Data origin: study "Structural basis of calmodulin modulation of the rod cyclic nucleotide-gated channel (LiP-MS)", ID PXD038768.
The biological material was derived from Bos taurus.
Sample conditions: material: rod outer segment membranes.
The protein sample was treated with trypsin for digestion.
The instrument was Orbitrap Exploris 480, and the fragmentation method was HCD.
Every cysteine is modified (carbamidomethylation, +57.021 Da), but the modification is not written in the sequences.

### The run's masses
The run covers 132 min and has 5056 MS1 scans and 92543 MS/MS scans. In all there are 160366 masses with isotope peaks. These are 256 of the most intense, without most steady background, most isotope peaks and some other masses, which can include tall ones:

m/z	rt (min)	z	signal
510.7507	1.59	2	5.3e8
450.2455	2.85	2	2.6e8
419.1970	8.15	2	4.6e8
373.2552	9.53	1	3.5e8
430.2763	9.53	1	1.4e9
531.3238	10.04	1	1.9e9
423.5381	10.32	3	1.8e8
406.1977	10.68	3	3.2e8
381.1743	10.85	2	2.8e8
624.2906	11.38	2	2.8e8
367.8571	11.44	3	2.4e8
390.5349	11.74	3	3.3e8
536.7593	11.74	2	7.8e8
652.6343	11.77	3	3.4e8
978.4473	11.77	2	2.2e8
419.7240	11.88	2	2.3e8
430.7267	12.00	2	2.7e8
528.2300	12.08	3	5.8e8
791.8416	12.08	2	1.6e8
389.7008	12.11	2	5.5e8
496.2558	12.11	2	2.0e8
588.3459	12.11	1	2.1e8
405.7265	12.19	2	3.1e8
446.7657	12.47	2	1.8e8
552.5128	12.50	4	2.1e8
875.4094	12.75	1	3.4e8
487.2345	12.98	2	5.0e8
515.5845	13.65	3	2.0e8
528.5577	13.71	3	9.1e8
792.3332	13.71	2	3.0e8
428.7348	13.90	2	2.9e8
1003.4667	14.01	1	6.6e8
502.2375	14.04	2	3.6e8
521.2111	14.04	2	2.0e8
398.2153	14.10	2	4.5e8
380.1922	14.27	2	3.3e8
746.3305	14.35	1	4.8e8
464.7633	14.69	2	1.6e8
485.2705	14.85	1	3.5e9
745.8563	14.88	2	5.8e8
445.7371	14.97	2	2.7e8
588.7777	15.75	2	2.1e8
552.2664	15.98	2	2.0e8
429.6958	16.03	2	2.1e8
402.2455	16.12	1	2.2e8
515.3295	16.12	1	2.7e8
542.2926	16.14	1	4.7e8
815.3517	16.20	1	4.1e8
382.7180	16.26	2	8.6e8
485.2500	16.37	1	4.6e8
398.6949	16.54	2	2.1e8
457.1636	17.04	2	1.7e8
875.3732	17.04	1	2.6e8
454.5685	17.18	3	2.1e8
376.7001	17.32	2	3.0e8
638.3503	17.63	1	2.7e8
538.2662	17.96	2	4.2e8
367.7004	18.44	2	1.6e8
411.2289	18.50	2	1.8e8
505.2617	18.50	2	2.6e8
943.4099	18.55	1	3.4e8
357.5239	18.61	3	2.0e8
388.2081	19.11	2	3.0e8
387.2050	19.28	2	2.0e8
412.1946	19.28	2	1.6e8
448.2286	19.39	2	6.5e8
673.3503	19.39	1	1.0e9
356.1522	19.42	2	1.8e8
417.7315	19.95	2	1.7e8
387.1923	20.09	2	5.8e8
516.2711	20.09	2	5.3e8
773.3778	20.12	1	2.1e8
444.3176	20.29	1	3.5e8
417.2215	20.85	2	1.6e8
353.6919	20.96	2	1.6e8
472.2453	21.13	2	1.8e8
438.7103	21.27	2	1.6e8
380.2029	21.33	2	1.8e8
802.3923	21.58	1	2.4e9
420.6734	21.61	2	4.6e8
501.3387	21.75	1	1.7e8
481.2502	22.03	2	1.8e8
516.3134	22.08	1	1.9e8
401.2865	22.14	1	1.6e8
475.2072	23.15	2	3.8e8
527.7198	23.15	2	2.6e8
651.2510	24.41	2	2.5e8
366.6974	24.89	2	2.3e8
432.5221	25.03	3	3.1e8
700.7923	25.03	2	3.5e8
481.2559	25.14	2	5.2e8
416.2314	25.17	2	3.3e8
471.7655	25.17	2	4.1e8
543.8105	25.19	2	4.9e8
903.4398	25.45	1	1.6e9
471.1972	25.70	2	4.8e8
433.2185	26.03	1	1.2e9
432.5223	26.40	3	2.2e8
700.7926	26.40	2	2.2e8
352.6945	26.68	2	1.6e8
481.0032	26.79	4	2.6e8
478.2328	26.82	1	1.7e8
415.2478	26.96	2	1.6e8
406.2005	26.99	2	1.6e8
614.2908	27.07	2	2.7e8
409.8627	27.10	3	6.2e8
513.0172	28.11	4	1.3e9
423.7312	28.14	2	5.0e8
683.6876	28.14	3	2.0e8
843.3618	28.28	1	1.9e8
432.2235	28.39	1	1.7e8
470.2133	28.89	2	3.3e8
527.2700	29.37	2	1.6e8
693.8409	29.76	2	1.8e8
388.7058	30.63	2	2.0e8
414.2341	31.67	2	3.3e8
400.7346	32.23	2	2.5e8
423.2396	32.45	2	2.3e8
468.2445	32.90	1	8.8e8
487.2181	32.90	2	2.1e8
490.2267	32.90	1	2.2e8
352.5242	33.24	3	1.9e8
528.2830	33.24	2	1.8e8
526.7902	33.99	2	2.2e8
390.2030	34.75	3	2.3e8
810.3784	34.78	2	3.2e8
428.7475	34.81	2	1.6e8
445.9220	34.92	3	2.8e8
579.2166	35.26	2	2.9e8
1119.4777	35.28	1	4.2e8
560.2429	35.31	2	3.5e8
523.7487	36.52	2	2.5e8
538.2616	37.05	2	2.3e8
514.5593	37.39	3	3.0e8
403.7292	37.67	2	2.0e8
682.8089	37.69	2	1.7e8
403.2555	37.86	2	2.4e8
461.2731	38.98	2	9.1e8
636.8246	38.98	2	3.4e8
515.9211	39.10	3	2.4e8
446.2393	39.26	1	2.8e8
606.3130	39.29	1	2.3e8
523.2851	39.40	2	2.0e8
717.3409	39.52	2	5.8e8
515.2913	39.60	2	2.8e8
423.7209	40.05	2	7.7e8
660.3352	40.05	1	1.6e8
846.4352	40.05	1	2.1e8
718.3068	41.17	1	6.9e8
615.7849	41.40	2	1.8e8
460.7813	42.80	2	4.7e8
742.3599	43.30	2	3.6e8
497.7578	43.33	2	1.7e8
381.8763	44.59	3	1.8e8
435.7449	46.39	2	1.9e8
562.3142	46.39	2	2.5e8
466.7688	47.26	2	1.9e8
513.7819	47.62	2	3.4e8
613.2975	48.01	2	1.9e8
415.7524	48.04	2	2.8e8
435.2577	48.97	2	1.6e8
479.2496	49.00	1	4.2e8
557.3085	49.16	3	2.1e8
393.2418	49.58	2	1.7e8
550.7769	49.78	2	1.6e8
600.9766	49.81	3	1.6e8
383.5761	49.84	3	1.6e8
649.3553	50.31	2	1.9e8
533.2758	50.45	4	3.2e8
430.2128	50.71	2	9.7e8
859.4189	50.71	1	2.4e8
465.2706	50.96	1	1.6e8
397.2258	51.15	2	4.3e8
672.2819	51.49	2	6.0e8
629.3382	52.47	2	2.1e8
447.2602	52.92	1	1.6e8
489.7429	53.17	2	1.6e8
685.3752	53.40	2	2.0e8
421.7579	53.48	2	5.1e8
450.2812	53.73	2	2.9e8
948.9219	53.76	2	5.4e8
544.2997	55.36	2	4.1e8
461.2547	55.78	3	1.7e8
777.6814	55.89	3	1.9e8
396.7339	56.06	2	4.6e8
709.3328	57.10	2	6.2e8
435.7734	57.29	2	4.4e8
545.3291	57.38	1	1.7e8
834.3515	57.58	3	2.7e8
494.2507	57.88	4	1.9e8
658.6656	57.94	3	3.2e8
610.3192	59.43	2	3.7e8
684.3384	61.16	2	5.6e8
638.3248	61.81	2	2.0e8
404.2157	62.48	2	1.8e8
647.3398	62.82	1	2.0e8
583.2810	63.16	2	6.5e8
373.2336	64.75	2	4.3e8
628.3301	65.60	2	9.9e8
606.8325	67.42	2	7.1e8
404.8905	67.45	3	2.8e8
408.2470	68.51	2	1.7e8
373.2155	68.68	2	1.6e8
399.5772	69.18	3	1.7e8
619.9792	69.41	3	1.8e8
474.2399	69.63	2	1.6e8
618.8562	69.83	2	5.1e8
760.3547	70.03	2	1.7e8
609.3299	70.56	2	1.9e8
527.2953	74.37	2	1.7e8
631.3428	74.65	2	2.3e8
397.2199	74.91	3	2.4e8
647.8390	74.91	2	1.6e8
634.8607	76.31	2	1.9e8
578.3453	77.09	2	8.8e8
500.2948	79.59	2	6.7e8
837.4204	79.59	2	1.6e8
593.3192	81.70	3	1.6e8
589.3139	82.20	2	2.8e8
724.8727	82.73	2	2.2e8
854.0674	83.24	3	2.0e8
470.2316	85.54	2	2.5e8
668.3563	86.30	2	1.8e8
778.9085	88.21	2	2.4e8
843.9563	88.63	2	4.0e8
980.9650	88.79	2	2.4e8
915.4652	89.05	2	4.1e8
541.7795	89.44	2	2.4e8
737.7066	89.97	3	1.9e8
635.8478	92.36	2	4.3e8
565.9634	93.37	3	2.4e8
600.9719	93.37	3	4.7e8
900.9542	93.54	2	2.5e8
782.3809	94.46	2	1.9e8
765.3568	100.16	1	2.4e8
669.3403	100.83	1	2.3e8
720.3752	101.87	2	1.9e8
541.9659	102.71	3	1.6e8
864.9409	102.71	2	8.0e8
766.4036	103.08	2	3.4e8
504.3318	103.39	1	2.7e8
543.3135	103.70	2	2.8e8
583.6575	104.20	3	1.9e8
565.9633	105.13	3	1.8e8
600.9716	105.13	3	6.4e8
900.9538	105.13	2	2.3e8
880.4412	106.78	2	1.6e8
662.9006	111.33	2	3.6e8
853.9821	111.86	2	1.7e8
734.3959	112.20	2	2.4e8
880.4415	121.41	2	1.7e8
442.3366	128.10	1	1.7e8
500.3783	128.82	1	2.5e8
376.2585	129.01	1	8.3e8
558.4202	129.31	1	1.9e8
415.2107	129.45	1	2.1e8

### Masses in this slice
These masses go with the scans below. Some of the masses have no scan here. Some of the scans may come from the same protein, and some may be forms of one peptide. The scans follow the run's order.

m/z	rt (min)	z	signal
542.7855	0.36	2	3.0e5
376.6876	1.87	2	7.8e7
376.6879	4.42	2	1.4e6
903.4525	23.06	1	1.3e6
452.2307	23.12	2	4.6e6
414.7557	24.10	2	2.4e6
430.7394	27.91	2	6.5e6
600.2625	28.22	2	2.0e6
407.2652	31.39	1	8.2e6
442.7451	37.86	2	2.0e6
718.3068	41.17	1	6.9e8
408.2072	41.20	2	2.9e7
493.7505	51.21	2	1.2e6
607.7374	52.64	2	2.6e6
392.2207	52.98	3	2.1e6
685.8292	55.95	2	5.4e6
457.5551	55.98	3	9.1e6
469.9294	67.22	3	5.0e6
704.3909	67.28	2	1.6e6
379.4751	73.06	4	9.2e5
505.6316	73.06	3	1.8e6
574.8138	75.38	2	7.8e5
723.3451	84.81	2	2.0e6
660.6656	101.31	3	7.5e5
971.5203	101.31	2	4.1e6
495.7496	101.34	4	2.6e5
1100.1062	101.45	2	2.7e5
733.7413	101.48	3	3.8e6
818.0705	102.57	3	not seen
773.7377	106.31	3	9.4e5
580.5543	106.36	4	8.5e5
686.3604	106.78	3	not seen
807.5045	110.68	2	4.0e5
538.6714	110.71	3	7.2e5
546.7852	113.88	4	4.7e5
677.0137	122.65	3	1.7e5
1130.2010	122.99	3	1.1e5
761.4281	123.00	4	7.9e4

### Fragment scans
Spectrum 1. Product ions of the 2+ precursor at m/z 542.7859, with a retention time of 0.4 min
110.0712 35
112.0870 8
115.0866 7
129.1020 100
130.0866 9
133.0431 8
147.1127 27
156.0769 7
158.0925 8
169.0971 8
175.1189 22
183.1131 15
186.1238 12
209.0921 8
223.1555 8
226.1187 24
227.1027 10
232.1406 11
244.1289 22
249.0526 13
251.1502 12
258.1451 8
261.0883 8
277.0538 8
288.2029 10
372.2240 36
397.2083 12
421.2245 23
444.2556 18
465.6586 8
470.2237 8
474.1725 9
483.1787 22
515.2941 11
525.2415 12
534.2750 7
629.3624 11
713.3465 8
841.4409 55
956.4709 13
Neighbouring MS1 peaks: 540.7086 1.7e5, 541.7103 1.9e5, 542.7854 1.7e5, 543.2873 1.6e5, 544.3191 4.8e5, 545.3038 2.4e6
Labelled peaks: y1 at 147.1127, y3 at 372.2240, y5 at 629.3624, y7 at 841.4409, y7++ at 421.2245, y8 at 956.4709, b2 at 244.1289, b6 at 713.3465, y1-H2O at 129.1020, y1-NH3 at 130.0866, y2-NH3 at 258.1451, y8-NH3++ at 470.2237, b2-H2O at 226.1187, b2-NH3 at 227.1027, precursor-NH3++ at 534.2750
Best match: KDPDKEPQK
Confidence in the match: firm, 99%
Next best: n/a
Protein: Microtubule associated protein 7 (MAP7, A0AAF6DLK6)

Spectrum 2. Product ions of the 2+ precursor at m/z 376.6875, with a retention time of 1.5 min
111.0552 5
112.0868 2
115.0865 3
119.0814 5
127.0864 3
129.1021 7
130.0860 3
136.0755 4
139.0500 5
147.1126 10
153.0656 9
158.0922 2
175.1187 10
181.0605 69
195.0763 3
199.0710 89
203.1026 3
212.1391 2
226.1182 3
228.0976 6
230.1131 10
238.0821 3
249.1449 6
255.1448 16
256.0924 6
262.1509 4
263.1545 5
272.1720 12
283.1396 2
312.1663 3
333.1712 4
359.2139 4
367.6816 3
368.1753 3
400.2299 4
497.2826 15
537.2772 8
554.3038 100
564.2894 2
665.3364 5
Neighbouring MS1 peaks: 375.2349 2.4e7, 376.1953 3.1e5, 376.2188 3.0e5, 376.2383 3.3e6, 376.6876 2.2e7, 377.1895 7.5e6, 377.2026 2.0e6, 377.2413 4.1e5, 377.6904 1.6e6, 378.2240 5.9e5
Labelled peaks: y1 at 175.1187, y2 at 272.1720, y4 at 497.2826, y4++ at 249.1449, y5 at 554.3038, b2 at 199.0710, b3 at 256.0924, y1-NH3 at 158.0922, y2-NH3 at 255.1448, y5-NH3 at 537.2772, y6-H2O++ at 312.1663, b2-H2O at 181.0605, b3-H2O at 238.0821, a3 at 228.0976, precursor-H2O++ at 367.6816, precursor-NH3++ at 368.1753, int QP at 226.1182, int GQP at 283.1396, immonium R-NH3 at 112.0868
Best match: (pyro)-QSGQPPR
Confidence in the match: tentative, 50%
Next best: n/a
Protein: TOPBP1 interacting checkpoint and replication regulator (TICRR, E1BPF2), if the peptide is right

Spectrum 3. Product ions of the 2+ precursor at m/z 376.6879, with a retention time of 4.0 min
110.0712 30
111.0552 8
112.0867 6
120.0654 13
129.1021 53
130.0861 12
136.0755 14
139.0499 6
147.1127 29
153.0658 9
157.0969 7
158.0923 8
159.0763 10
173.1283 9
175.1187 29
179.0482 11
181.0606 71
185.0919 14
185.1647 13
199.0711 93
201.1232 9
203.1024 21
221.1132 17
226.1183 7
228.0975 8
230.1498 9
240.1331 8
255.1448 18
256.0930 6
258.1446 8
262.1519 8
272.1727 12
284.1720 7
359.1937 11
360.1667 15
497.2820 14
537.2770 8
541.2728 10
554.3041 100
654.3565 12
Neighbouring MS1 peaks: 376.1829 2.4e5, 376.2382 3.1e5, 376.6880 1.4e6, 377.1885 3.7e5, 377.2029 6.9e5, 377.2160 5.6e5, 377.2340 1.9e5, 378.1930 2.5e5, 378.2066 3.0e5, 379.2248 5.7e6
Labelled peaks: y1 at 175.1187, y2 at 272.1727, y4 at 497.2820, y5 at 554.3041, b2 at 199.0711, b3 at 256.0930, y1-NH3 at 158.0923, y2-NH3 at 255.1448, y5-NH3 at 537.2770, b2-H2O at 181.0606, a3 at 228.0975, int QP at 226.1183, immonium R-NH3 at 112.0867
Best match: (pyro)-QSGQPPR
Confidence in the match: speculative, 35%
Next best: n/a
Protein: TOPBP1 interacting checkpoint and replication regulator (TICRR, E1BPF2), if the peptide is right

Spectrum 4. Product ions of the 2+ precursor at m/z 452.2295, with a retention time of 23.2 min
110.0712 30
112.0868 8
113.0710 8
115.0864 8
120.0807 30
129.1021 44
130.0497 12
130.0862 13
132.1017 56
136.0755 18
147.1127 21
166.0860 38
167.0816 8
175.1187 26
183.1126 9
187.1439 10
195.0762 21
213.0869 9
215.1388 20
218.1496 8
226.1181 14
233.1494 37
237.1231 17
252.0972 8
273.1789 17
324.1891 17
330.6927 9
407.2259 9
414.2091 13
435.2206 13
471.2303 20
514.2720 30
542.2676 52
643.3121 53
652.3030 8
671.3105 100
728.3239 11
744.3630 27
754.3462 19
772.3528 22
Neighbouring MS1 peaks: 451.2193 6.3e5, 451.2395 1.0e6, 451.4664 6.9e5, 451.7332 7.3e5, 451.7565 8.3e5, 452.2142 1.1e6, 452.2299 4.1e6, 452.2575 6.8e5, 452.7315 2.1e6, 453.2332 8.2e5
Labelled peaks: y1 at 132.1017, y2 at 233.1494, b3 at 414.2091, b4 at 471.2303, b5 at 542.2676, b6 at 671.3105, b7 at 772.3528, y2-H2O at 215.1388, b7-H2O at 754.3462, a5 at 514.2720, a6 at 643.3121, a7 at 744.3630, immonium R-NH3 at 112.0868
Best match: RQEGAETL
Confidence in the match: firm, 99%
Next best: n/a
Protein: Vesicular glutamate transporter 1 (SLC17A7, A4FV52)

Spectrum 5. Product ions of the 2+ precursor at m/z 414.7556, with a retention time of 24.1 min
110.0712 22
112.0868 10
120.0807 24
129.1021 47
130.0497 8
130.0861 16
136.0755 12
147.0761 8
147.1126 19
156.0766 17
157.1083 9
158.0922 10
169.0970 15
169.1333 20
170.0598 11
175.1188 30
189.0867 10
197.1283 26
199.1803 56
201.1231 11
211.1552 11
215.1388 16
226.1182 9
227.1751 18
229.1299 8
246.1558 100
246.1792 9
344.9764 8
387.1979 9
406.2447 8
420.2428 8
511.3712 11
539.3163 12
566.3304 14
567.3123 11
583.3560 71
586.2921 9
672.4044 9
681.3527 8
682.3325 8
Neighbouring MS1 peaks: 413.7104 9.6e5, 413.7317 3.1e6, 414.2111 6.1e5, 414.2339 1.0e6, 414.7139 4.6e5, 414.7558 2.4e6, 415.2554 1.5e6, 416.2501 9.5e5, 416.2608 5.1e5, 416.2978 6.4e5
Labelled peaks: y1 at 175.1188, y2 at 246.1558, y6 at 672.4044, b5 at 583.3560, y1-H2O at 157.1083, y1-NH3 at 158.0922, y2-NH3 at 229.1299, b5-NH3 at 566.3304, precursor-NH3++ at 406.2447, immonium R-NH3 at 112.0868
Best match: RVLVDAR
Confidence in the match: firm, 98%
Next best: n/a
Protein: G protein subunit alpha 13 (GNA13, G5E6P3)

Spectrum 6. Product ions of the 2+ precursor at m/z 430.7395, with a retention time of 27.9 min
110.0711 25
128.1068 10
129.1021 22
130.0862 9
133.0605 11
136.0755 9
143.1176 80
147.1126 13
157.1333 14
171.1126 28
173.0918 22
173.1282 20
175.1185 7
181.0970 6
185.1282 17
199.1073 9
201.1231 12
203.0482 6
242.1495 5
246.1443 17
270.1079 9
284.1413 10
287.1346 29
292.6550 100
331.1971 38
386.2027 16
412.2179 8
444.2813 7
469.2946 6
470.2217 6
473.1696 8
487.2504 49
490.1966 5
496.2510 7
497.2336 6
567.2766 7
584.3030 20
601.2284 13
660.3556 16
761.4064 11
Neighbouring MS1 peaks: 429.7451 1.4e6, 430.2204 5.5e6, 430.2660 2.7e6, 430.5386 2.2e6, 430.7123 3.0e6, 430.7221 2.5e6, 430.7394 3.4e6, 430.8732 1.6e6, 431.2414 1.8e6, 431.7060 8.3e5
Labelled peaks: y1 at 147.1126, y4 at 444.2813, y6 at 660.3556, y7 at 761.4064, b2 at 201.1231, y1-H2O at 129.1021, y1-NH3 at 130.0862, a2 at 173.1282
Best match: VTSEPSLK
Confidence in the match: good, 90%
Next best: n/a
Protein: Microtubule associated protein 7 (MAP7, A0AAF6DLK6)

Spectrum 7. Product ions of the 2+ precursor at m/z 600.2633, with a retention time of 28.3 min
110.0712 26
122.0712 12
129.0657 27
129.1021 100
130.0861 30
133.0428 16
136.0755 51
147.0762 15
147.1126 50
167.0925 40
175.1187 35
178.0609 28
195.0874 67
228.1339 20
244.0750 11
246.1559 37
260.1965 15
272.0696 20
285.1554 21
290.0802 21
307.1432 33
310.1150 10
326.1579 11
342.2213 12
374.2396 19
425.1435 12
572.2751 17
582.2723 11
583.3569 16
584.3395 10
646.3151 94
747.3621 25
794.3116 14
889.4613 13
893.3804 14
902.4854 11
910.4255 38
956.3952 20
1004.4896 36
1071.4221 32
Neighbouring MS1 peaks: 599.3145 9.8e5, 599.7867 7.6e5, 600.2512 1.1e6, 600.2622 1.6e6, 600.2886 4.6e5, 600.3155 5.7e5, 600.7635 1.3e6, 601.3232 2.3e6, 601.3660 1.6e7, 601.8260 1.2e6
Labelled peaks: y1 at 147.1126, y2 at 307.1432, y8 at 956.3952, y9 at 1071.4221, b7 at 794.3116, b8 at 893.3804, y1-H2O at 129.1021, y1-NH3 at 130.0861, immonium C(cam) at 133.0428
Best match: KDGGFCEVCK
Confidence in the match: firm, 99%
Next best: n/a
Protein: Prosaposin (PSAP, P26779)

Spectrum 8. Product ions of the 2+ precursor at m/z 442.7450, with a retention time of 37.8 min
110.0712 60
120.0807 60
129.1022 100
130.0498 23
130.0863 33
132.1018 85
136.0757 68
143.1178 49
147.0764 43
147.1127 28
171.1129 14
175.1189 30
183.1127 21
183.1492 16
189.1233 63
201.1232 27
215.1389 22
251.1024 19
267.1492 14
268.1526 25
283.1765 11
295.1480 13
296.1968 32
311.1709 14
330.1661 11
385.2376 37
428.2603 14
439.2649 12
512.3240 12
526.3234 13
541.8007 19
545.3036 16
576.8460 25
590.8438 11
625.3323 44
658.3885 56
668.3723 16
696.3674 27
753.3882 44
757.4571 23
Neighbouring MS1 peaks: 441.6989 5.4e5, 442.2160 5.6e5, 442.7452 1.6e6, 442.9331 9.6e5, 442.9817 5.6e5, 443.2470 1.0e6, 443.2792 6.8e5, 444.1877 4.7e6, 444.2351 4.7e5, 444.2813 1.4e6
Labelled peaks: y1 at 132.1018, y2 at 189.1233, b3 at 283.1765, b5 at 439.2649, b7 at 625.3323, b8 at 696.3674, b9 at 753.3882, y2-H2O at 171.1129, a8 at 668.3723, int PGGV at 311.1709
Best match: KPGGVGEAGL
Confidence in the match: firm, 99%
Next best: n/a
Protein: 1-acyl-sn-glycerol-3-phosphate acyltransferase alpha (AGPAT1, Q95JH2)

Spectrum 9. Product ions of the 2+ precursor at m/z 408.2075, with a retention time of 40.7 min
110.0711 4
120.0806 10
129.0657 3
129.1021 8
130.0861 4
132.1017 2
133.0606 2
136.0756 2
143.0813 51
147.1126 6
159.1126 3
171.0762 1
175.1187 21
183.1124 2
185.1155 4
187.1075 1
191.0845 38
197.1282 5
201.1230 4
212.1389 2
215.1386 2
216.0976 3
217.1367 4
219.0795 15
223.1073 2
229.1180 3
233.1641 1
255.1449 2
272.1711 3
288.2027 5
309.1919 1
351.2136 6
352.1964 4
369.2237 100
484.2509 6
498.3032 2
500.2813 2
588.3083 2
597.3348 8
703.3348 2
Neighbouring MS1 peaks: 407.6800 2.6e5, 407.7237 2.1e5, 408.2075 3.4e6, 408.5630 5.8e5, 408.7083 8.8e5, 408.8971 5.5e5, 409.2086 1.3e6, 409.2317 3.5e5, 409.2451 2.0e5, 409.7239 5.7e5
Labelled peaks: no ion series assigned
Best match: not identified

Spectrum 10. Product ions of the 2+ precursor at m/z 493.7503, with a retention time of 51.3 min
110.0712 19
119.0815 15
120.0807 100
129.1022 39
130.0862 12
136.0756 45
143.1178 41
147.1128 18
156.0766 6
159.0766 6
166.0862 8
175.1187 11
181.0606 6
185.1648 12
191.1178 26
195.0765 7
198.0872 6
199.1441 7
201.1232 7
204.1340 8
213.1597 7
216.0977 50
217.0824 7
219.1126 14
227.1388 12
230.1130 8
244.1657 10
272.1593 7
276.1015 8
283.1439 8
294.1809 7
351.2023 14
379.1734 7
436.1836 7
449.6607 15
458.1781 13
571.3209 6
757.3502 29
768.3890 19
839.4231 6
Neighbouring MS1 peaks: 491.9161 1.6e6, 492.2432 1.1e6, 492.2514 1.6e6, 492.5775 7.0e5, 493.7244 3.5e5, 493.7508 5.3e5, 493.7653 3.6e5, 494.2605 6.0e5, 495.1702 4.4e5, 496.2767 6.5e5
Labelled peaks: y1 at 147.1128, y2 at 204.1340, y3 at 351.2023, y8 at 768.3890, y9 at 839.4231, b2 at 219.1126, y1-H2O at 129.1022, y1-NH3 at 130.0862, a2 at 191.1178, immonium F at 120.0807
Best match: FASSGSVFGK
Confidence in the match: firm, 99%
Next best: n/a
Protein: Teneurin-4 (TENM4, A0A3Q1N0V2)

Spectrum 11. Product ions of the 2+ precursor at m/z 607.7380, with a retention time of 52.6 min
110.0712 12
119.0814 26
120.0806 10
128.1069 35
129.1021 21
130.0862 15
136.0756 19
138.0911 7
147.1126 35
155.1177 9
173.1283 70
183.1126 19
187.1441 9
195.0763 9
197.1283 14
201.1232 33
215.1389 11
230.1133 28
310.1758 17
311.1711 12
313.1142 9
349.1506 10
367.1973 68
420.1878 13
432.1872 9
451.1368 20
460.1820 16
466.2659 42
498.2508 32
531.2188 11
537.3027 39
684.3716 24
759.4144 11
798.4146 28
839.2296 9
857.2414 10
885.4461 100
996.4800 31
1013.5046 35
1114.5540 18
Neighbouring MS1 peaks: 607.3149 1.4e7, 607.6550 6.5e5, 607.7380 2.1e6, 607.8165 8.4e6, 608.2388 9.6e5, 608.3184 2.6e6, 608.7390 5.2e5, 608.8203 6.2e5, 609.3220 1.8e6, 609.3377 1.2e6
Labelled peaks: no ion series assigned
Best match: none found
Seems to contain ions of: VTQSNFAVGYK, 2+, precursor 607.31. Ions: y1 at 147.1126, b2 at 201.1232, y2 at 310.1758, y3 at 367.1973, y4 at 466.2659, y5 at 537.3027, y6 at 684.3716, y7 at 798.4146, y8 at 885.4461, y9 at 1013.5046, y10 at 1114.5540

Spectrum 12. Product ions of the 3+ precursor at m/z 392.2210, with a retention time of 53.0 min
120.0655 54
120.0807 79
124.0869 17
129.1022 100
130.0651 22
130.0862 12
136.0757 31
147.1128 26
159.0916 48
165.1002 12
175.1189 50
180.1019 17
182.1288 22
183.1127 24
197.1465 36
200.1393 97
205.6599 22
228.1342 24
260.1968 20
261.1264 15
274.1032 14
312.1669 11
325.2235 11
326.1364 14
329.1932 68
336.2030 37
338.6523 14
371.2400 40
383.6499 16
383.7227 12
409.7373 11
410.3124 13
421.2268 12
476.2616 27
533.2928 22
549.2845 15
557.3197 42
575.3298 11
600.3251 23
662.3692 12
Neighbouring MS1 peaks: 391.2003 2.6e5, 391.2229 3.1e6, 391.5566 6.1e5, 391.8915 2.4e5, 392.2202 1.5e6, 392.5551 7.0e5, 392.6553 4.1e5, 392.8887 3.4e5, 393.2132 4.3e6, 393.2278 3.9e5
Labelled peaks: y1 at 175.1189, y3 at 329.1932, y3++ at 165.1002, y4 at 476.2616, y5 at 575.3298, b4 at 600.3251, y3-NH3 at 312.1669, immonium F at 120.0807, immonium W at 159.0916
Best match: RKWEVFPGR
Confidence in the match: firm, 99%
Next best: n/a
Protein: Palmitoyltransferase (ZDHHC18, A0AAA9TM40)

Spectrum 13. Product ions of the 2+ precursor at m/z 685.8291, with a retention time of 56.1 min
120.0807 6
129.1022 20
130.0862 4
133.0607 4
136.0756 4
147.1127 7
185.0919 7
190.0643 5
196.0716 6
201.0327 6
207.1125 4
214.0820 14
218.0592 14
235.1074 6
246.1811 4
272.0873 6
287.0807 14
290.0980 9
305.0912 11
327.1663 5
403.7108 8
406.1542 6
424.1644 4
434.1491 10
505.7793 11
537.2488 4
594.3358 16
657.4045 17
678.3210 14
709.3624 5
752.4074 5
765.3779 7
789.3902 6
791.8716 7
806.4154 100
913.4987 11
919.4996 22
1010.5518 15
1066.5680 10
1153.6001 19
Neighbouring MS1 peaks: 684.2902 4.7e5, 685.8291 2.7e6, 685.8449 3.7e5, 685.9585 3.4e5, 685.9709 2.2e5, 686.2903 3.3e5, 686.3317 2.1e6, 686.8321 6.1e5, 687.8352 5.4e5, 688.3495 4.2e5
Labelled peaks: y1 at 147.1127, y4 at 594.3358, y5 at 709.3624, y6 at 806.4154, y6++ at 403.7108, y7 at 919.4996, y8 at 1066.5680, y9 at 1153.6001, b2 at 218.0592, b3 at 305.0912, y1-H2O at 129.1022, y1-NH3 at 130.0862, y6-NH3 at 789.3902, b3-H2O at 287.0807, b4-H2O at 434.1491, a2 at 190.0643, int SF-CO at 207.1125, int SF at 235.1074, immonium F at 120.0807, immonium Y at 136.0756
Best match: GCSFLPDQYRK
Confidence in the match: firm, 99%
Next best: n/a
Protein: Prosaposin (PSAP, P26779)

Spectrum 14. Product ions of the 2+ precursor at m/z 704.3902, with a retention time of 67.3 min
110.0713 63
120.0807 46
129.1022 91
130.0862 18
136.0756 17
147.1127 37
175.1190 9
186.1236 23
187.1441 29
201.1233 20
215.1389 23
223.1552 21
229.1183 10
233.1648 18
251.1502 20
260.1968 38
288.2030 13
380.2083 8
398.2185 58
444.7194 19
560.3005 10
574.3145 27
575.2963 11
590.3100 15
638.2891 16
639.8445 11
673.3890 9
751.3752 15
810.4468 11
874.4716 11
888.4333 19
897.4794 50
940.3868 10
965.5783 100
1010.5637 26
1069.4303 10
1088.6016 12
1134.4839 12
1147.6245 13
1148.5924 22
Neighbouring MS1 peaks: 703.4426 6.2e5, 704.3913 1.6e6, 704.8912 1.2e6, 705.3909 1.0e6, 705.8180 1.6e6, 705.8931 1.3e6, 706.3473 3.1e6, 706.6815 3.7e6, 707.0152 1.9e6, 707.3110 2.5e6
Labelled peaks: y1 at 147.1127, y2 at 260.1968, y5 at 560.3005, y6 at 673.3890, y7 at 810.4468, y8 at 897.4794, y9 at 1010.5637, y10 at 1147.6245, y10++ at 574.3145, b3 at 398.2185, b10 at 1148.5924, y1-H2O at 129.1022, y1-NH3 at 130.0862, b3-H2O at 380.2083, a2 at 233.1648, int IS at 201.1233, int IH-CO at 223.1552, int DI at 229.1183, int IH at 251.1502, immonium H at 110.0713, immonium F at 120.0807
Best match: FIHISHLNADIK
Confidence in the match: firm, 99%
Next best: n/a
Protein: NADH dehydrogenase [ubiquinone] 1 alpha subcomplex subunit 9, mitochondrial (NDUFA9, P34943)

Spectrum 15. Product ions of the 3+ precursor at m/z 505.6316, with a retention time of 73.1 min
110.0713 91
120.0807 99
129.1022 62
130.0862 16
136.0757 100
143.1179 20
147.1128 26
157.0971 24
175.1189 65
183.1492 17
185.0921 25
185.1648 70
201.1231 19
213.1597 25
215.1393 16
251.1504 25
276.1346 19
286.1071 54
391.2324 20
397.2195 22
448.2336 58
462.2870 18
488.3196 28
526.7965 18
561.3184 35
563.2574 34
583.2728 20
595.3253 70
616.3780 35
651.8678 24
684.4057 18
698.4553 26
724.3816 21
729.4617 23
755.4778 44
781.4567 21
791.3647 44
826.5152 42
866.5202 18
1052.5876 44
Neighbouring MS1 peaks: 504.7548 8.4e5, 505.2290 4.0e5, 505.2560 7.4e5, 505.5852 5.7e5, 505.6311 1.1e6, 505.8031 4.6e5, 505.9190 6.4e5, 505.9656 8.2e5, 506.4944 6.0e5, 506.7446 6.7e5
Labelled peaks: y1 at 175.1189, y4 at 488.3196, y5 at 616.3780, y6 at 729.4617, y7 at 866.5202, y9 at 1052.5876, y9++ at 526.7965, y10++ at 595.3253, y10+++ at 397.2195, y11++ at 651.8678, b2 at 213.1597, a2 at 185.1648, immonium H at 110.0713
Best match: IVLHGEHLQSLLR
Confidence in the match: firm, 99%
Next best: n/a
Protein: Deoxyribonuclease (DNASE1L1, A6QNN7)

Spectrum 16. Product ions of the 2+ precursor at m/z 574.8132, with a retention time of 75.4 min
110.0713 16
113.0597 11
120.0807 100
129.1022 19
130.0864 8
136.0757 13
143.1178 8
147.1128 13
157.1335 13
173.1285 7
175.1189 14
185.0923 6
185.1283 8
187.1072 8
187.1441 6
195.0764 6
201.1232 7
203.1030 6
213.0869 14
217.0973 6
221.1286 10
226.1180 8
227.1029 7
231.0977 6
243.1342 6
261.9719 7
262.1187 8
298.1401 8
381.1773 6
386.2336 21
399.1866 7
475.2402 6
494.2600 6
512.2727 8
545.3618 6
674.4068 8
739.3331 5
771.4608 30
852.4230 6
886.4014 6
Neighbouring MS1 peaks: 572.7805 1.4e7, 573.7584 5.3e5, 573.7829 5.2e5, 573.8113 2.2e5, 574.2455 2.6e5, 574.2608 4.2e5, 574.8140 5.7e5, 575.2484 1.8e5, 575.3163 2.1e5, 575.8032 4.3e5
Labelled peaks: y1 at 147.1128, y5 at 545.3618, y6 at 674.4068, y7 at 771.4608, y7++ at 386.2336, b2 at 231.0977, y1-H2O at 129.1022, y1-NH3 at 130.0864, b2-H2O at 213.0869, a2 at 203.1030, int PE at 227.1029, int PEA at 298.1401, int PEAT at 399.1866, int PEATI at 512.2727, immonium F at 120.0807
Best match: ETFPEATIIK
Confidence in the match: firm, 99%
Next best: n/a
Protein: NADH dehydrogenase [ubiquinone] 1 alpha subcomplex subunit 9, mitochondrial (NDUFA9, P34943)

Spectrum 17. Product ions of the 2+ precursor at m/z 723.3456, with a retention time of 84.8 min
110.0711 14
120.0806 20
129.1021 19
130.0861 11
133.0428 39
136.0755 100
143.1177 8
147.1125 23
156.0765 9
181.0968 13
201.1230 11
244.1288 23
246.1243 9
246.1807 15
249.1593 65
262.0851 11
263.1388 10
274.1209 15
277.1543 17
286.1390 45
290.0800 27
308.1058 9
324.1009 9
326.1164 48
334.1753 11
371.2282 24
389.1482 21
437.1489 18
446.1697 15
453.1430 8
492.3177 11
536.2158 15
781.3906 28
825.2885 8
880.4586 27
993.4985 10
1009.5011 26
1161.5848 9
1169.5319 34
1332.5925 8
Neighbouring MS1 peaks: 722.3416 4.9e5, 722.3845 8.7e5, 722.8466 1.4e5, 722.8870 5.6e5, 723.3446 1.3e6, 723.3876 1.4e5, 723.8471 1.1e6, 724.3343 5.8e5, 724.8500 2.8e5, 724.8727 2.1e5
Labelled peaks: y1 at 147.1125, y2 at 246.1807, y4 at 492.3177, y6 at 781.3906, y7 at 880.4586, y8 at 1009.5011, y9 at 1169.5319, y10 at 1332.5925, b2 at 277.1543, y1-H2O at 129.1021, y1-NH3 at 130.0861, a2 at 249.1593, int CE-CO at 262.0851, int CE at 290.0800, int YC at 324.1009, int CEV at 389.1482, int CEF at 437.1489, int YCE at 453.1430, int VCEF at 536.2158, immonium F at 120.0806, immonium C(cam) at 133.0428, immonium Y at 136.0755
Best match: IYCEVCEFVVK
Confidence in the match: firm, 99%
Next best: n/a
Protein: Prosaposin (PSAP, P26779)

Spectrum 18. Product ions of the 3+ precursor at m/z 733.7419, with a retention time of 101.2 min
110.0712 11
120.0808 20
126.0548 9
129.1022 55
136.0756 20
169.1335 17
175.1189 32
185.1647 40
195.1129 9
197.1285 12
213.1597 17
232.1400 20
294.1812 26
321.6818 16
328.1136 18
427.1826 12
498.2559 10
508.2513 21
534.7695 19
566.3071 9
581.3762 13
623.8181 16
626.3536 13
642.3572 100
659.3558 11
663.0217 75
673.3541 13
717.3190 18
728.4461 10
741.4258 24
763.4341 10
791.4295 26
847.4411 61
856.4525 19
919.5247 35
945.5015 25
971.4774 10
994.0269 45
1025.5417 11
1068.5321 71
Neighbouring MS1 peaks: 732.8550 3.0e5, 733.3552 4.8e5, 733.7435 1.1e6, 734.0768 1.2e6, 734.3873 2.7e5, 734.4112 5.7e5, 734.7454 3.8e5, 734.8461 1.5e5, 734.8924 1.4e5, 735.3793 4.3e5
Labelled peaks: y1 at 175.1189, y6 at 642.3572, y6++ at 321.6818, y7 at 741.4258, y8 at 856.4525, y9 at 971.4774, y10 at 1068.5321, y10++ at 534.7695, y16++ at 847.4411, y18++ at 945.5015, y19++ at 994.0269, y19+++ at 663.0217, b2 at 213.1597, a2 at 185.1647, int PV-CO at 169.1335, int PP at 195.1129, int PV at 197.1285, int PPV at 294.1812, int PDD at 328.1136, int PDDV at 427.1826, int PTEGL at 498.2559, int PTEGLK at 626.3536
Best match: VLPPVPTEGLKPDDVPALADR
Confidence in the match: good, 90%
Next best: n/a
Protein: 1-acyl-sn-glycerol-3-phosphate acyltransferase alpha (AGPAT1, Q95JH2)

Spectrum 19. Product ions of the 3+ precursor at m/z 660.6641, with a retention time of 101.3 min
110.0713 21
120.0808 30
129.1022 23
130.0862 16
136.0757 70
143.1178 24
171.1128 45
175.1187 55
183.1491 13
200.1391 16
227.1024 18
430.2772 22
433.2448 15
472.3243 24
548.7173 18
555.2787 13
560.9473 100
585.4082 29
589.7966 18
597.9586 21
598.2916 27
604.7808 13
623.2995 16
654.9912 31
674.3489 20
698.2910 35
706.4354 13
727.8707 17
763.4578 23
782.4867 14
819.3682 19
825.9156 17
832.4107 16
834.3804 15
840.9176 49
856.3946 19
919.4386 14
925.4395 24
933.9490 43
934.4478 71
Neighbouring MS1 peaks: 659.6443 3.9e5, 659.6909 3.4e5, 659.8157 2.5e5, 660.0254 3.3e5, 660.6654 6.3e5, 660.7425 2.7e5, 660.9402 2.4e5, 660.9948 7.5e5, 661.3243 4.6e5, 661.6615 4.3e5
Labelled peaks: no ion series assigned
Best match: none found

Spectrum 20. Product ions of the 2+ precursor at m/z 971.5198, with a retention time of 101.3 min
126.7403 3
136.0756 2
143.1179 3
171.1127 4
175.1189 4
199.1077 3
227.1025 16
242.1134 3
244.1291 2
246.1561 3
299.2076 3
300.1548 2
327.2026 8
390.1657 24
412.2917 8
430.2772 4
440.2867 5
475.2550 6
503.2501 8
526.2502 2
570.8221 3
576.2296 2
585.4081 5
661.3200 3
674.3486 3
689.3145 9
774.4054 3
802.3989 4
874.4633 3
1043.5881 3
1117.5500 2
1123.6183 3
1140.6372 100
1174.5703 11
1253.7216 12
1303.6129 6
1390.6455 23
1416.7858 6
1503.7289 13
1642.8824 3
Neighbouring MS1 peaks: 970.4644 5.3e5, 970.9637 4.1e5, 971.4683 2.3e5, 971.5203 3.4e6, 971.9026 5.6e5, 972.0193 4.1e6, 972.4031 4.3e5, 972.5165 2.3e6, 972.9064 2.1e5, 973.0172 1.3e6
Labelled peaks: y1 at 175.1189, y2 at 246.1561, y5 at 585.4081, y9 at 1043.5881, y10 at 1140.6372, y10++ at 570.8221, y11 at 1253.7216, y12 at 1416.7858, y14 at 1642.8824, b2 at 171.1127, b3 at 300.1548, b5 at 526.2502, b6 at 689.3145, b7 at 802.3989, y10-NH3 at 1123.6183, a2 at 143.1179, a6 at 661.3200, a7 at 774.4054, int EP-CO at 199.1077, int EP at 227.1025, int PEY at 390.1657, int PEYI at 503.2501, immonium Y at 136.0756
Best match: LGEPEYIPSQQDILLAR
Confidence in the match: firm, 99%
Next best: n/a
Protein: G protein subunit alpha 13 (GNA13, G5E6P3)

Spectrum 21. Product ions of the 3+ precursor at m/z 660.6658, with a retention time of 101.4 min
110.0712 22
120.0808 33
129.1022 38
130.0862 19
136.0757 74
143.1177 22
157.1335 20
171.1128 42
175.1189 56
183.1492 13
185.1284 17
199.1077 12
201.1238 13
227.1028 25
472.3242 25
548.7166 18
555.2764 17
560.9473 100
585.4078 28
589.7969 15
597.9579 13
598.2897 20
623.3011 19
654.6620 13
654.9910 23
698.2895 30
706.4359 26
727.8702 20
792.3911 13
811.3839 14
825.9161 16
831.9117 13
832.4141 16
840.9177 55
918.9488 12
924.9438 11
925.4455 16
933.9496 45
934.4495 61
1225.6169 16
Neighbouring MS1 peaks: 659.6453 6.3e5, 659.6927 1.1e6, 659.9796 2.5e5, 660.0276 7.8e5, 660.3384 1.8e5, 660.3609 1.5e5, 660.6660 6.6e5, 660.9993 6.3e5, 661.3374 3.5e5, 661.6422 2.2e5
Compared with scan 20, the neutral mass is about 37.95 Da heavier. Shared peaks include scan 20's b2, y1 and y5. Shifted by that mass, divided by the ion's charge: that scan's y10++ to 589.7969.
Labelled peaks: y1 at 175.1189, y4 at 472.3242, y5 at 585.4078, y10++ at 589.7969, y12++ at 727.8702, y13++ at 792.3911, y14++ at 840.9177, y14+++ at 560.9473, y16++ at 933.9496, b2 at 171.1128, y14-H2O++ at 831.9117, y16-H2O++ at 924.9438, y16-NH3++ at 925.4455, a2 at 143.1177, precursor-H2O+++ at 654.6620, precursor-NH3+++ at 654.9910, int LA-CO at 157.1335, int LA at 185.1284, int EP-CO at 199.1077, int EP at 227.1028, immonium Y at 136.0757, y14-H2O++ iso1 at 832.4141, y16++ iso1 at 934.4495
Best match: LGEPEYIPSQQDILLAR with a potassium ion in place of a proton (+37.956 Da) (unlocalised)
Confidence in the match: good, 90%
Next best: n/a
Protein: G protein subunit alpha 13 (GNA13, G5E6P3)

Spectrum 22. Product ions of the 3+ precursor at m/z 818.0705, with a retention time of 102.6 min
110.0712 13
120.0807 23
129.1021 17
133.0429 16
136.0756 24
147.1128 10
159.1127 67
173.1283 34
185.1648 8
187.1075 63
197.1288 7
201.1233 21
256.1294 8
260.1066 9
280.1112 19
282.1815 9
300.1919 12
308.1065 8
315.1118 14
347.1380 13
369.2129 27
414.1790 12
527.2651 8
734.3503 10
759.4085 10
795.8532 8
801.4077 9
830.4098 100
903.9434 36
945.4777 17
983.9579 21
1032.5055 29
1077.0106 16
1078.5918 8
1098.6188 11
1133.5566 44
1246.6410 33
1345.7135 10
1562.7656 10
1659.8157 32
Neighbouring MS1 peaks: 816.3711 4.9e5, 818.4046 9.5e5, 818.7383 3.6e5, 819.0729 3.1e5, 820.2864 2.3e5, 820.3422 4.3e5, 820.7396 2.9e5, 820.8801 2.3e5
Labelled peaks: y1 at 147.1128, y6 at 759.4085, y8 at 945.4777, y9 at 1032.5055, y10 at 1133.5566, y11 at 1246.6410, y12 at 1345.7135, y14 at 1562.7656, y15 at 1659.8157, y15++ at 830.4098, y16++ at 903.9434, y17++ at 983.9579, y19++ at 1077.0106, b2 at 187.1075, b3 at 300.1919, y1-H2O at 129.1021, b3-H2O at 282.1815, b4-H2O at 369.2129, a2 at 159.1127, int LS-CO at 173.1283, int LS at 201.1233, int VC at 260.1066, int CF-CO at 280.1112, int CF at 308.1065, int PGC at 315.1118, int SVC at 347.1380, int PGCV at 414.1790, int PGCVL at 527.2651, immonium F at 120.0807, immonium C(cam) at 133.0429
Best match: SVLSVCFPGCVLTSGEAEQQRK
Confidence in the match: firm, 99%
Next best: n/a
Protein: G protein subunit alpha 13 (GNA13, G5E6P3)

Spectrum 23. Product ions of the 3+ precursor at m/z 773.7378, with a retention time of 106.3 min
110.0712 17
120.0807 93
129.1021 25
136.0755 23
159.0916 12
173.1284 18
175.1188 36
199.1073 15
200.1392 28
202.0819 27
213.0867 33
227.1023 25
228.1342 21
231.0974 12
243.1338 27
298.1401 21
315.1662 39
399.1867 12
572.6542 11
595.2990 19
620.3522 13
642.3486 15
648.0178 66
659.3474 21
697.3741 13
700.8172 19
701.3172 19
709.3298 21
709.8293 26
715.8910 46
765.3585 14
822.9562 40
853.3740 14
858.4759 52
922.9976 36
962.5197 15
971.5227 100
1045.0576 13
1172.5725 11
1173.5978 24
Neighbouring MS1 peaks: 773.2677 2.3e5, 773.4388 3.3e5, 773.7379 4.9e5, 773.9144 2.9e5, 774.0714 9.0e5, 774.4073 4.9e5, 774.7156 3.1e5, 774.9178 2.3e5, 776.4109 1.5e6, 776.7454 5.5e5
Labelled peaks: y1 at 175.1188, y10++ at 595.2990, y11++ at 659.3474, y12++ at 715.8910, y14++ at 822.9562, y15++ at 858.4759, y16++ at 922.9976, y17++ at 971.5227, y17+++ at 648.0178, y18++ at 1045.0576, b2 at 231.0974, y10-NH3 at 1172.5725, y17-H2O++ at 962.5197, b2-H2O at 213.0867, int PE-CO at 199.1073, int PE at 227.1023, int EI at 243.1338, int PEA at 298.1401, int PEAT at 399.1867, immonium F at 120.0807
Best match: ETFPEATIIKPAEIFGREDR
Confidence in the match: good, 90%
Next best: n/a
Protein: NADH dehydrogenase [ubiquinone] 1 alpha subcomplex subunit 9, mitochondrial (NDUFA9, P34943)

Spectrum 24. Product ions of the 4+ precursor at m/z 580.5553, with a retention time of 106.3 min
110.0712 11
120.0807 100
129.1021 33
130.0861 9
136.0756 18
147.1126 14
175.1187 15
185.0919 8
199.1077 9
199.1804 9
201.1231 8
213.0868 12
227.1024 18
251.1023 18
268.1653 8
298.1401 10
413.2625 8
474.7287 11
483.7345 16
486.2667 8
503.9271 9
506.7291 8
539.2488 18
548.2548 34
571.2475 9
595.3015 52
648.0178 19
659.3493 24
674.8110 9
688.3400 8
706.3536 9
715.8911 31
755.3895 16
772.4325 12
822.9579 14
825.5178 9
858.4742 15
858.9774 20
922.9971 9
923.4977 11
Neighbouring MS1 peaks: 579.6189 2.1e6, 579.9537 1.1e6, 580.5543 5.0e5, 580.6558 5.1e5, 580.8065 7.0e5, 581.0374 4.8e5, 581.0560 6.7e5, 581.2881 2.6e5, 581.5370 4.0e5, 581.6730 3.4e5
The same neutral mass as scan 23, in a different charge state and at about the same time. Recurring here: that scan's y1, y10++, y11++, y12++, y14++, y15++, y16++ and y17+++.
Labelled peaks: y1 at 175.1187, y10++ at 595.3015, y11++ at 659.3493, y12++ at 715.8911, y13++ at 772.4325, y14++ at 822.9579, y15++ at 858.4742, y16++ at 922.9971, y17+++ at 648.0178, y17++++ at 486.2667, b2-H2O at 213.0868, int PE-CO at 199.1077, int PE at 227.1024, int PEA at 298.1401, immonium F at 120.0807, y15++ iso1 at 858.9774, y16++ iso1 at 923.4977
Best match: ETFPEATIIKPAEIFGREDR
Confidence in the match: good, 90%
Next best: n/a
Protein: NADH dehydrogenase [ubiquinone] 1 alpha subcomplex subunit 9, mitochondrial (NDUFA9, P34943)

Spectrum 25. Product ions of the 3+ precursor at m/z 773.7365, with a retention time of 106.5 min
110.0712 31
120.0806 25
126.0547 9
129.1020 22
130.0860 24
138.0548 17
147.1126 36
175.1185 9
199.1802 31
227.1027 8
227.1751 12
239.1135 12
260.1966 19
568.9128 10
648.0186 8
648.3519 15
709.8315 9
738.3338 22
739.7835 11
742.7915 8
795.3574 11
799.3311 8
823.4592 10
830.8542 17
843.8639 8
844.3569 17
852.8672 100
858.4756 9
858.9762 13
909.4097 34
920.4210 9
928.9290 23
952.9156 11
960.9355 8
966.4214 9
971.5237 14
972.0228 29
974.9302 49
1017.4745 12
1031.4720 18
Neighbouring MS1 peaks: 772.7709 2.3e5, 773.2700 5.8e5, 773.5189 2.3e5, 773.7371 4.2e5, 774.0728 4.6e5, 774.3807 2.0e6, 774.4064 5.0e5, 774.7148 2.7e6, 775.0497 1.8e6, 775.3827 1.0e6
Same precursor as scan 23 and at about the same time. The peaks in common include scan 23's y1, y15++, y17++ and y17+++.
Labelled peaks: y1 at 175.1185, y15++ at 858.4756, y17++ at 971.5237, y17+++ at 648.0186, immonium F at 120.0806, y17+++ iso1 at 648.3519, y15++ iso1 at 858.9762, y17++ iso1 at 972.0228
Best match: ETFPEATIIKPAEIFGREDR
Confidence in the match: tentative, 60%
Next best: n/a
Protein: NADH dehydrogenase [ubiquinone] 1 alpha subcomplex subunit 9, mitochondrial (NDUFA9, P34943), if the peptide is right

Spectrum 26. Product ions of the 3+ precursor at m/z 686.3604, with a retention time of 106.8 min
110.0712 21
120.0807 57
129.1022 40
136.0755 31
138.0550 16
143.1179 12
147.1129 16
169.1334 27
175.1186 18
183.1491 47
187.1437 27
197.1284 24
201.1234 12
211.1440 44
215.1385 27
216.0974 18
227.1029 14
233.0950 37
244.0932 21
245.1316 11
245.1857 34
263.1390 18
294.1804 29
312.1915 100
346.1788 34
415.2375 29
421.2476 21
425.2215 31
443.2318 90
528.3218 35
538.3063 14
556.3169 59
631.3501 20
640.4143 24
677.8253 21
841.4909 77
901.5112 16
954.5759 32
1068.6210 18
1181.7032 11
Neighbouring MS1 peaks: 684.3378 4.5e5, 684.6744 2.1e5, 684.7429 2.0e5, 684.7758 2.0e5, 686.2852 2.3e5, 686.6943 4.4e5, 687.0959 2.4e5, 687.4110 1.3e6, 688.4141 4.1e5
Labelled peaks: y1 at 175.1186, y6 at 631.3501, y8 at 841.4909, y8++ at 421.2476, y9 at 954.5759, y10 at 1068.6210, y11 at 1181.7032, b2 at 244.0932, y5-H2O at 556.3169, a2 at 216.0974, immonium F at 120.0807
Best match: NENFEEIINLPIGSKPSR
Confidence in the match: good, 90%
Next best: n/a
Protein: Microtubule associated protein 7 (MAP7, A0AAF6DLK6)

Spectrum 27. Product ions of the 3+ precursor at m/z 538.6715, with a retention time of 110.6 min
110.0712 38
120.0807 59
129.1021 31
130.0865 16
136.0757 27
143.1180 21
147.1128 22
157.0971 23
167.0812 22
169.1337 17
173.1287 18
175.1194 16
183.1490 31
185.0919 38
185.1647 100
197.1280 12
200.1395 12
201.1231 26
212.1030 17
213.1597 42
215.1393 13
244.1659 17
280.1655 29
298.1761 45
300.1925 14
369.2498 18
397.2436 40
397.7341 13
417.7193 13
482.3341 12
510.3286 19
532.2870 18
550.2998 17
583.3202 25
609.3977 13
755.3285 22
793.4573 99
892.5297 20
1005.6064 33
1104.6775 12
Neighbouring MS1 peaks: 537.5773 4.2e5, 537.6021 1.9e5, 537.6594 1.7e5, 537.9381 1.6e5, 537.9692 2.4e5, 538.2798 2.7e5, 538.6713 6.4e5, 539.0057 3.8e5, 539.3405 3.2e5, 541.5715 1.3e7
Labelled peaks: y1 at 147.1128, y2 at 244.1659, y5 at 583.3202, y7 at 793.4573, y8 at 892.5297, y9 at 1005.6064, y10 at 1104.6775, b2 at 213.1597, b4 at 397.2436, b5 at 510.3286, b6 at 609.3977, y1-H2O at 129.1021, y1-NH3 at 130.0865, a2 at 185.1647, a4 at 369.2498, a5 at 482.3341, int PS-CO at 157.0971, int PS-H2O at 167.0812, int VP-CO at 169.1337, int SL-CO at 173.1287, int PS at 185.0919, int VP at 197.1280, int SL at 201.1231, int LPS-H2O at 280.1655, int LPS at 298.1761, int SLV at 300.1925, int PLHTT at 550.2998, immonium H at 110.0712
Best match: VLPSLVLVPLHTTPK
Confidence in the match: firm, 99%
Next best: n/a
Protein: Deoxyribonuclease (DNASE1L1, A6QNN7)

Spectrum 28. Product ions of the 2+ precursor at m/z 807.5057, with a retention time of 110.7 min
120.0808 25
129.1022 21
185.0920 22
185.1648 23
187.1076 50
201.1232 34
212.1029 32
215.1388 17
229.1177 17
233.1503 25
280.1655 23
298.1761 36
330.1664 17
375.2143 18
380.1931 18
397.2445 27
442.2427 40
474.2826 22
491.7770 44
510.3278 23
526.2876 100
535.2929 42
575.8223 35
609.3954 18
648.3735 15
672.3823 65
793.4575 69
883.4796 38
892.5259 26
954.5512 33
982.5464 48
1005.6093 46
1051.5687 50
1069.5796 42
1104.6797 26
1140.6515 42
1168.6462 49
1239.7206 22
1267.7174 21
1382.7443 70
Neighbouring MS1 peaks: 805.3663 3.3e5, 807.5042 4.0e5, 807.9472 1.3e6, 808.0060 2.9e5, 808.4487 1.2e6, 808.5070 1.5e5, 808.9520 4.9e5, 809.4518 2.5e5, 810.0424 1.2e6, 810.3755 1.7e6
The same neutral mass as scan 27, in a different charge state and at about the same time. Recurring here: that scan's b4, b5, b6, y7, y8, y9 and y10.
Labelled peaks: y7 at 793.4575, y8 at 892.5259, y9 at 1005.6093, y10 at 1104.6797, b4 at 397.2445, b5 at 510.3278, b6 at 609.3954, y1-H2O at 129.1022, a2 at 185.1648
Best match: VLPSLVLVPLHTTPK
Confidence in the match: good, 90%
Next best: n/a
Protein: Deoxyribonuclease (DNASE1L1, A6QNN7)

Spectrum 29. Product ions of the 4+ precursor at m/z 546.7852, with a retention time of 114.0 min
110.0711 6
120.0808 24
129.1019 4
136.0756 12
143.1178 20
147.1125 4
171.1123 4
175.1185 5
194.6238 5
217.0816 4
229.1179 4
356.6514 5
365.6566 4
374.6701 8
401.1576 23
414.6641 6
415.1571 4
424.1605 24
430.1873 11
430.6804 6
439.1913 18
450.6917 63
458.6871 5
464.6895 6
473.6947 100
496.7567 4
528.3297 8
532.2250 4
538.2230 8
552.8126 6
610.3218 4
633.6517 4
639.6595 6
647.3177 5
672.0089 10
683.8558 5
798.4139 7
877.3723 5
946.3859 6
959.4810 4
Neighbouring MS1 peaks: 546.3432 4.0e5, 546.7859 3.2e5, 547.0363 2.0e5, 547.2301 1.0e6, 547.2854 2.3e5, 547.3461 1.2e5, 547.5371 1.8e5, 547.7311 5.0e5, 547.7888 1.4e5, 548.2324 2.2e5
Labelled peaks: y1 at 175.1185, y3++ at 194.6238, y9++ at 552.8126, y10++ at 610.3218, y11++ at 683.8558, y13++ at 798.4139, y16+++ at 639.6595, y17+++ at 672.0089, b2 at 171.1123, a2 at 143.1178, immonium H at 110.0711, immonium F at 120.0808
Best match: GLPPSHTQFDFVELLDGRR
Confidence in the match: good, 90%
Next best: n/a
Protein: Teneurin-4 (TENM4, A0A3Q1N0V2)

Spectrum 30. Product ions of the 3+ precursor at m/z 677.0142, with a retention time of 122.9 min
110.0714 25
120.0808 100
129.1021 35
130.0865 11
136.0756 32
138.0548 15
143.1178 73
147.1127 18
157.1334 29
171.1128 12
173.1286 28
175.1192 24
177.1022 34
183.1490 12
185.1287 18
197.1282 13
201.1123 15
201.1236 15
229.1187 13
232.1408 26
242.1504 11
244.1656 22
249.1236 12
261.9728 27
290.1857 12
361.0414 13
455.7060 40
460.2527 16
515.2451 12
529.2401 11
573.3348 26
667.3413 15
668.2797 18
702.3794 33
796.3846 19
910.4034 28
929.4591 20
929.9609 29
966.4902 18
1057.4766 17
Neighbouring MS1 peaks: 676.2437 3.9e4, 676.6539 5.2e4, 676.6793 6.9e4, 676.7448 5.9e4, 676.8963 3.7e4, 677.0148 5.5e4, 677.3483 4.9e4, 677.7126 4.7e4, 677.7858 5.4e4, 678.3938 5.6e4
Labelled peaks: y1 at 175.1192, y2 at 232.1408, y4 at 460.2527, y5 at 573.3348, y6 at 702.3794, y16++ at 929.4591, b2 at 171.1128, a2 at 143.1178, immonium H at 110.0714, immonium F at 120.0808, y16++ iso1 at 929.9609
Best match: GLPPSHTQFDFVELLDGR isolated at M+1
Confidence in the match: good, 85%
Next best: n/a
Protein: Teneurin-4 (TENM4, A0A3Q1N0V2)

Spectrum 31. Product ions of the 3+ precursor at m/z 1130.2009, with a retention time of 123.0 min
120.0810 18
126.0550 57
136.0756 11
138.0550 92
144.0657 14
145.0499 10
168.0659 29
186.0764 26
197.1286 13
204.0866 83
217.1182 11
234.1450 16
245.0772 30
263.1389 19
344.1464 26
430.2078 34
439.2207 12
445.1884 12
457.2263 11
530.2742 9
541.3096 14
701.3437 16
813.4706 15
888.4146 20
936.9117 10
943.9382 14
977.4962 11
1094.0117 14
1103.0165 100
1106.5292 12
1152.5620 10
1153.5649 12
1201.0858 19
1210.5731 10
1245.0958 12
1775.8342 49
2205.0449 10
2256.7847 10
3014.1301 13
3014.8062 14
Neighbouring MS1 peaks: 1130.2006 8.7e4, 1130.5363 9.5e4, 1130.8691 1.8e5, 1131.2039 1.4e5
Labelled peaks: y2 at 234.1450, y5 at 541.3096, y6 at 701.3437, y8 at 977.4962, y9 at 1106.5292, y15 at 1775.8342, y15++ at 888.4146, y19 at 2205.0449, y19++ at 1103.0165, y20++ at 1152.5620, y21++ at 1201.0858, b2 at 245.0772, b3 at 344.1464, b4 at 457.2263, y2-NH3 at 217.1182, y16-NH3++ at 943.9382, y19-H2O++ at 1094.0117, b4-H2O at 439.2207, int PV at 197.1286, int PGFQ at 430.2078, int LGCN at 445.1884, immonium F at 120.0810, immonium Y at 136.0756
Best match: EDVLGCNLSPVPGFQPQDESLEYLCHAVSK
Confidence in the match: good, 90%
Next best: n/a
Protein: Uncharacterized protein (LOC515570, F1MF76)

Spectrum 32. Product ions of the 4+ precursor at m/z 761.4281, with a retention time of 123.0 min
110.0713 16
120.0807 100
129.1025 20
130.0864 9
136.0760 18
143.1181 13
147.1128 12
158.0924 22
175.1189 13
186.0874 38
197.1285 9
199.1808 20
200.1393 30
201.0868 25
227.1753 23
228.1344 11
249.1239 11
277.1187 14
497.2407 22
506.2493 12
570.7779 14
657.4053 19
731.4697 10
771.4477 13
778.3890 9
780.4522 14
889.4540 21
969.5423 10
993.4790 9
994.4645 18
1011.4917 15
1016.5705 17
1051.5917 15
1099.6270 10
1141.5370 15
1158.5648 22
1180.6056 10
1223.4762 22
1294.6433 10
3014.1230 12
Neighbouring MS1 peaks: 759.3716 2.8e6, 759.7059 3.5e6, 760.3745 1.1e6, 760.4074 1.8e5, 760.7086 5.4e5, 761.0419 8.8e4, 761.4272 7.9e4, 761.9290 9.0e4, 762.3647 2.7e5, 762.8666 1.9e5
Labelled peaks: y1 at 175.1189, y6 at 657.4053, y7 at 771.4477, y11 at 1099.6270, y15++ at 780.4522, y20++ at 1051.5917, b2 at 227.1753, y1-NH3 at 158.0924, a2 at 199.1808, immonium H at 110.0713
Best match: LLLANGMEVALQTEPHLLAGTVNPTVGKR
Confidence in the match: good, 90%
Next best: n/a
Protein: Teneurin-4 (TENM4, A0A3Q1N0V2)

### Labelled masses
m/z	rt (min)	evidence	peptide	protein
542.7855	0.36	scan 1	KDPDKEPQK	MAP7
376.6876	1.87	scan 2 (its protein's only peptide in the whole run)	(pyro)-QSGQPPR (uncertain)	TICRR, if the peptide is right (rests on one peptide)
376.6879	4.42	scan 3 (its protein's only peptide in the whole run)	(pyro)-QSGQPPR (only a guess)	TICRR, if the peptide is right (rests on one peptide)
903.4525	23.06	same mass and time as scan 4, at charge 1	RQEGAETL	SLC17A7
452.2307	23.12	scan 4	RQEGAETL	SLC17A7
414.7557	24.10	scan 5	RVLVDAR	GNA13
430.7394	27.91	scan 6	VTSEPSLK	MAP7
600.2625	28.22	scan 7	KDGGFCEVCK	PSAP
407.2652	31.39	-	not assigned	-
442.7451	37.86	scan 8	KPGGVGEAGL	AGPAT1
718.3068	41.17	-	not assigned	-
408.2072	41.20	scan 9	not assigned	-
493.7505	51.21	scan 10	FASSGSVFGK	TENM4
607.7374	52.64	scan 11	not assigned	-
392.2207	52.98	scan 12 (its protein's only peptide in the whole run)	RKWEVFPGR	ZDHHC18 (rests on one peptide)
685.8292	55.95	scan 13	GCSFLPDQYRK	PSAP
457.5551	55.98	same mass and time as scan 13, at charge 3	GCSFLPDQYRK	PSAP
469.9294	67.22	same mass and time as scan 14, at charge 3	FIHISHLNADIK	NDUFA9
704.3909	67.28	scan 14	FIHISHLNADIK	NDUFA9
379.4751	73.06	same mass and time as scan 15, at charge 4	IVLHGEHLQSLLR	DNASE1L1
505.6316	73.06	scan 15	IVLHGEHLQSLLR	DNASE1L1
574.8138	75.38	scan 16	ETFPEATIIK	NDUFA9
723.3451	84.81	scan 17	IYCEVCEFVVK	PSAP
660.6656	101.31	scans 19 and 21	LGEPEYIPSQQDILLAR plus a potassium ion in place of a proton (+37.956 Da), site not determined	GNA13
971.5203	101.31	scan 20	LGEPEYIPSQQDILLAR	GNA13
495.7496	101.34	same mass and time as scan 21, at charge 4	LGEPEYIPSQQDILLAR and a potassium ion in place of a proton (+37.956 Da), position not fixed by the fragments	GNA13
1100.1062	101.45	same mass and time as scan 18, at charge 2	VLPPVPTEGLKPDDVPALADR	AGPAT1
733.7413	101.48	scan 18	VLPPVPTEGLKPDDVPALADR	AGPAT1
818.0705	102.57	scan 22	SVLSVCFPGCVLTSGEAEQQRK	GNA13
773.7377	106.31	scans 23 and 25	ETFPEATIIKPAEIFGREDR	NDUFA9
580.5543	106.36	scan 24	ETFPEATIIKPAEIFGREDR	NDUFA9
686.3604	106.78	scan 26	NENFEEIINLPIGSKPSR	MAP7
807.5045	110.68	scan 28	VLPSLVLVPLHTTPK	DNASE1L1
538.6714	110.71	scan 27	VLPSLVLVPLHTTPK	DNASE1L1
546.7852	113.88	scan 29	GLPPSHTQFDFVELLDGRR	TENM4
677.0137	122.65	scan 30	GLPPSHTQFDFVELLDGR isolated at M+1	TENM4
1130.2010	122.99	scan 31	EDVLGCNLSPVPGFQPQDESLEYLCHAVSK	Uncharacterized protein (F1MF76)
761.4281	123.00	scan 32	LLLANGMEVALQTEPHLLAGTVNPTVGKR	TENM4

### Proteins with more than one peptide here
- Scans 1, 6 and 26: 3 peptides of Microtubule associated protein 7 (MAP7, A0AAF6DLK6). These scans cover residues 415-431 and 710-727 of its 770 residues.
- Scans 5, 20, 21 and 22: 3 peptides of G protein subunit alpha 13 (GNA13, G5E6P3). These scans cover residues 9-30, 97-103 and 184-200 of its 398 residues.
- Scans 7, 13 and 17: 3 peptides of Prosaposin (PSAP, P26779). These scans cover residues 314-324, 405-414 and 440-450 of its 525 residues.
- Scans 8 and 18: 2 peptides of 1-acyl-sn-glycerol-3-phosphate acyltransferase alpha (AGPAT1, Q95JH2). These scans cover residues 233-253 and 278-287 of its 287 residues.
- Scans 10, 29, 30 and 32: 4 peptides of Teneurin-4 (TENM4, A0A3Q1N0V2). These scans cover residues 578-596, 1849-1877 and 2638-2647 of its 2848 residues.
- Scans 14, 16, 23 and 24: 3 peptides of NADH dehydrogenase [ubiquinone] 1 alpha subcomplex subunit 9, mitochondrial (NDUFA9, P34943). These scans cover residues 164-175 and 193-212 of its 380 residues. Scan 25 may belong here too.
- Scans 15, 27 and 28: 2 peptides of Deoxyribonuclease (DNASE1L1, A6QNN7). These scans cover residues 148-162 and 239-251 of its 316 residues.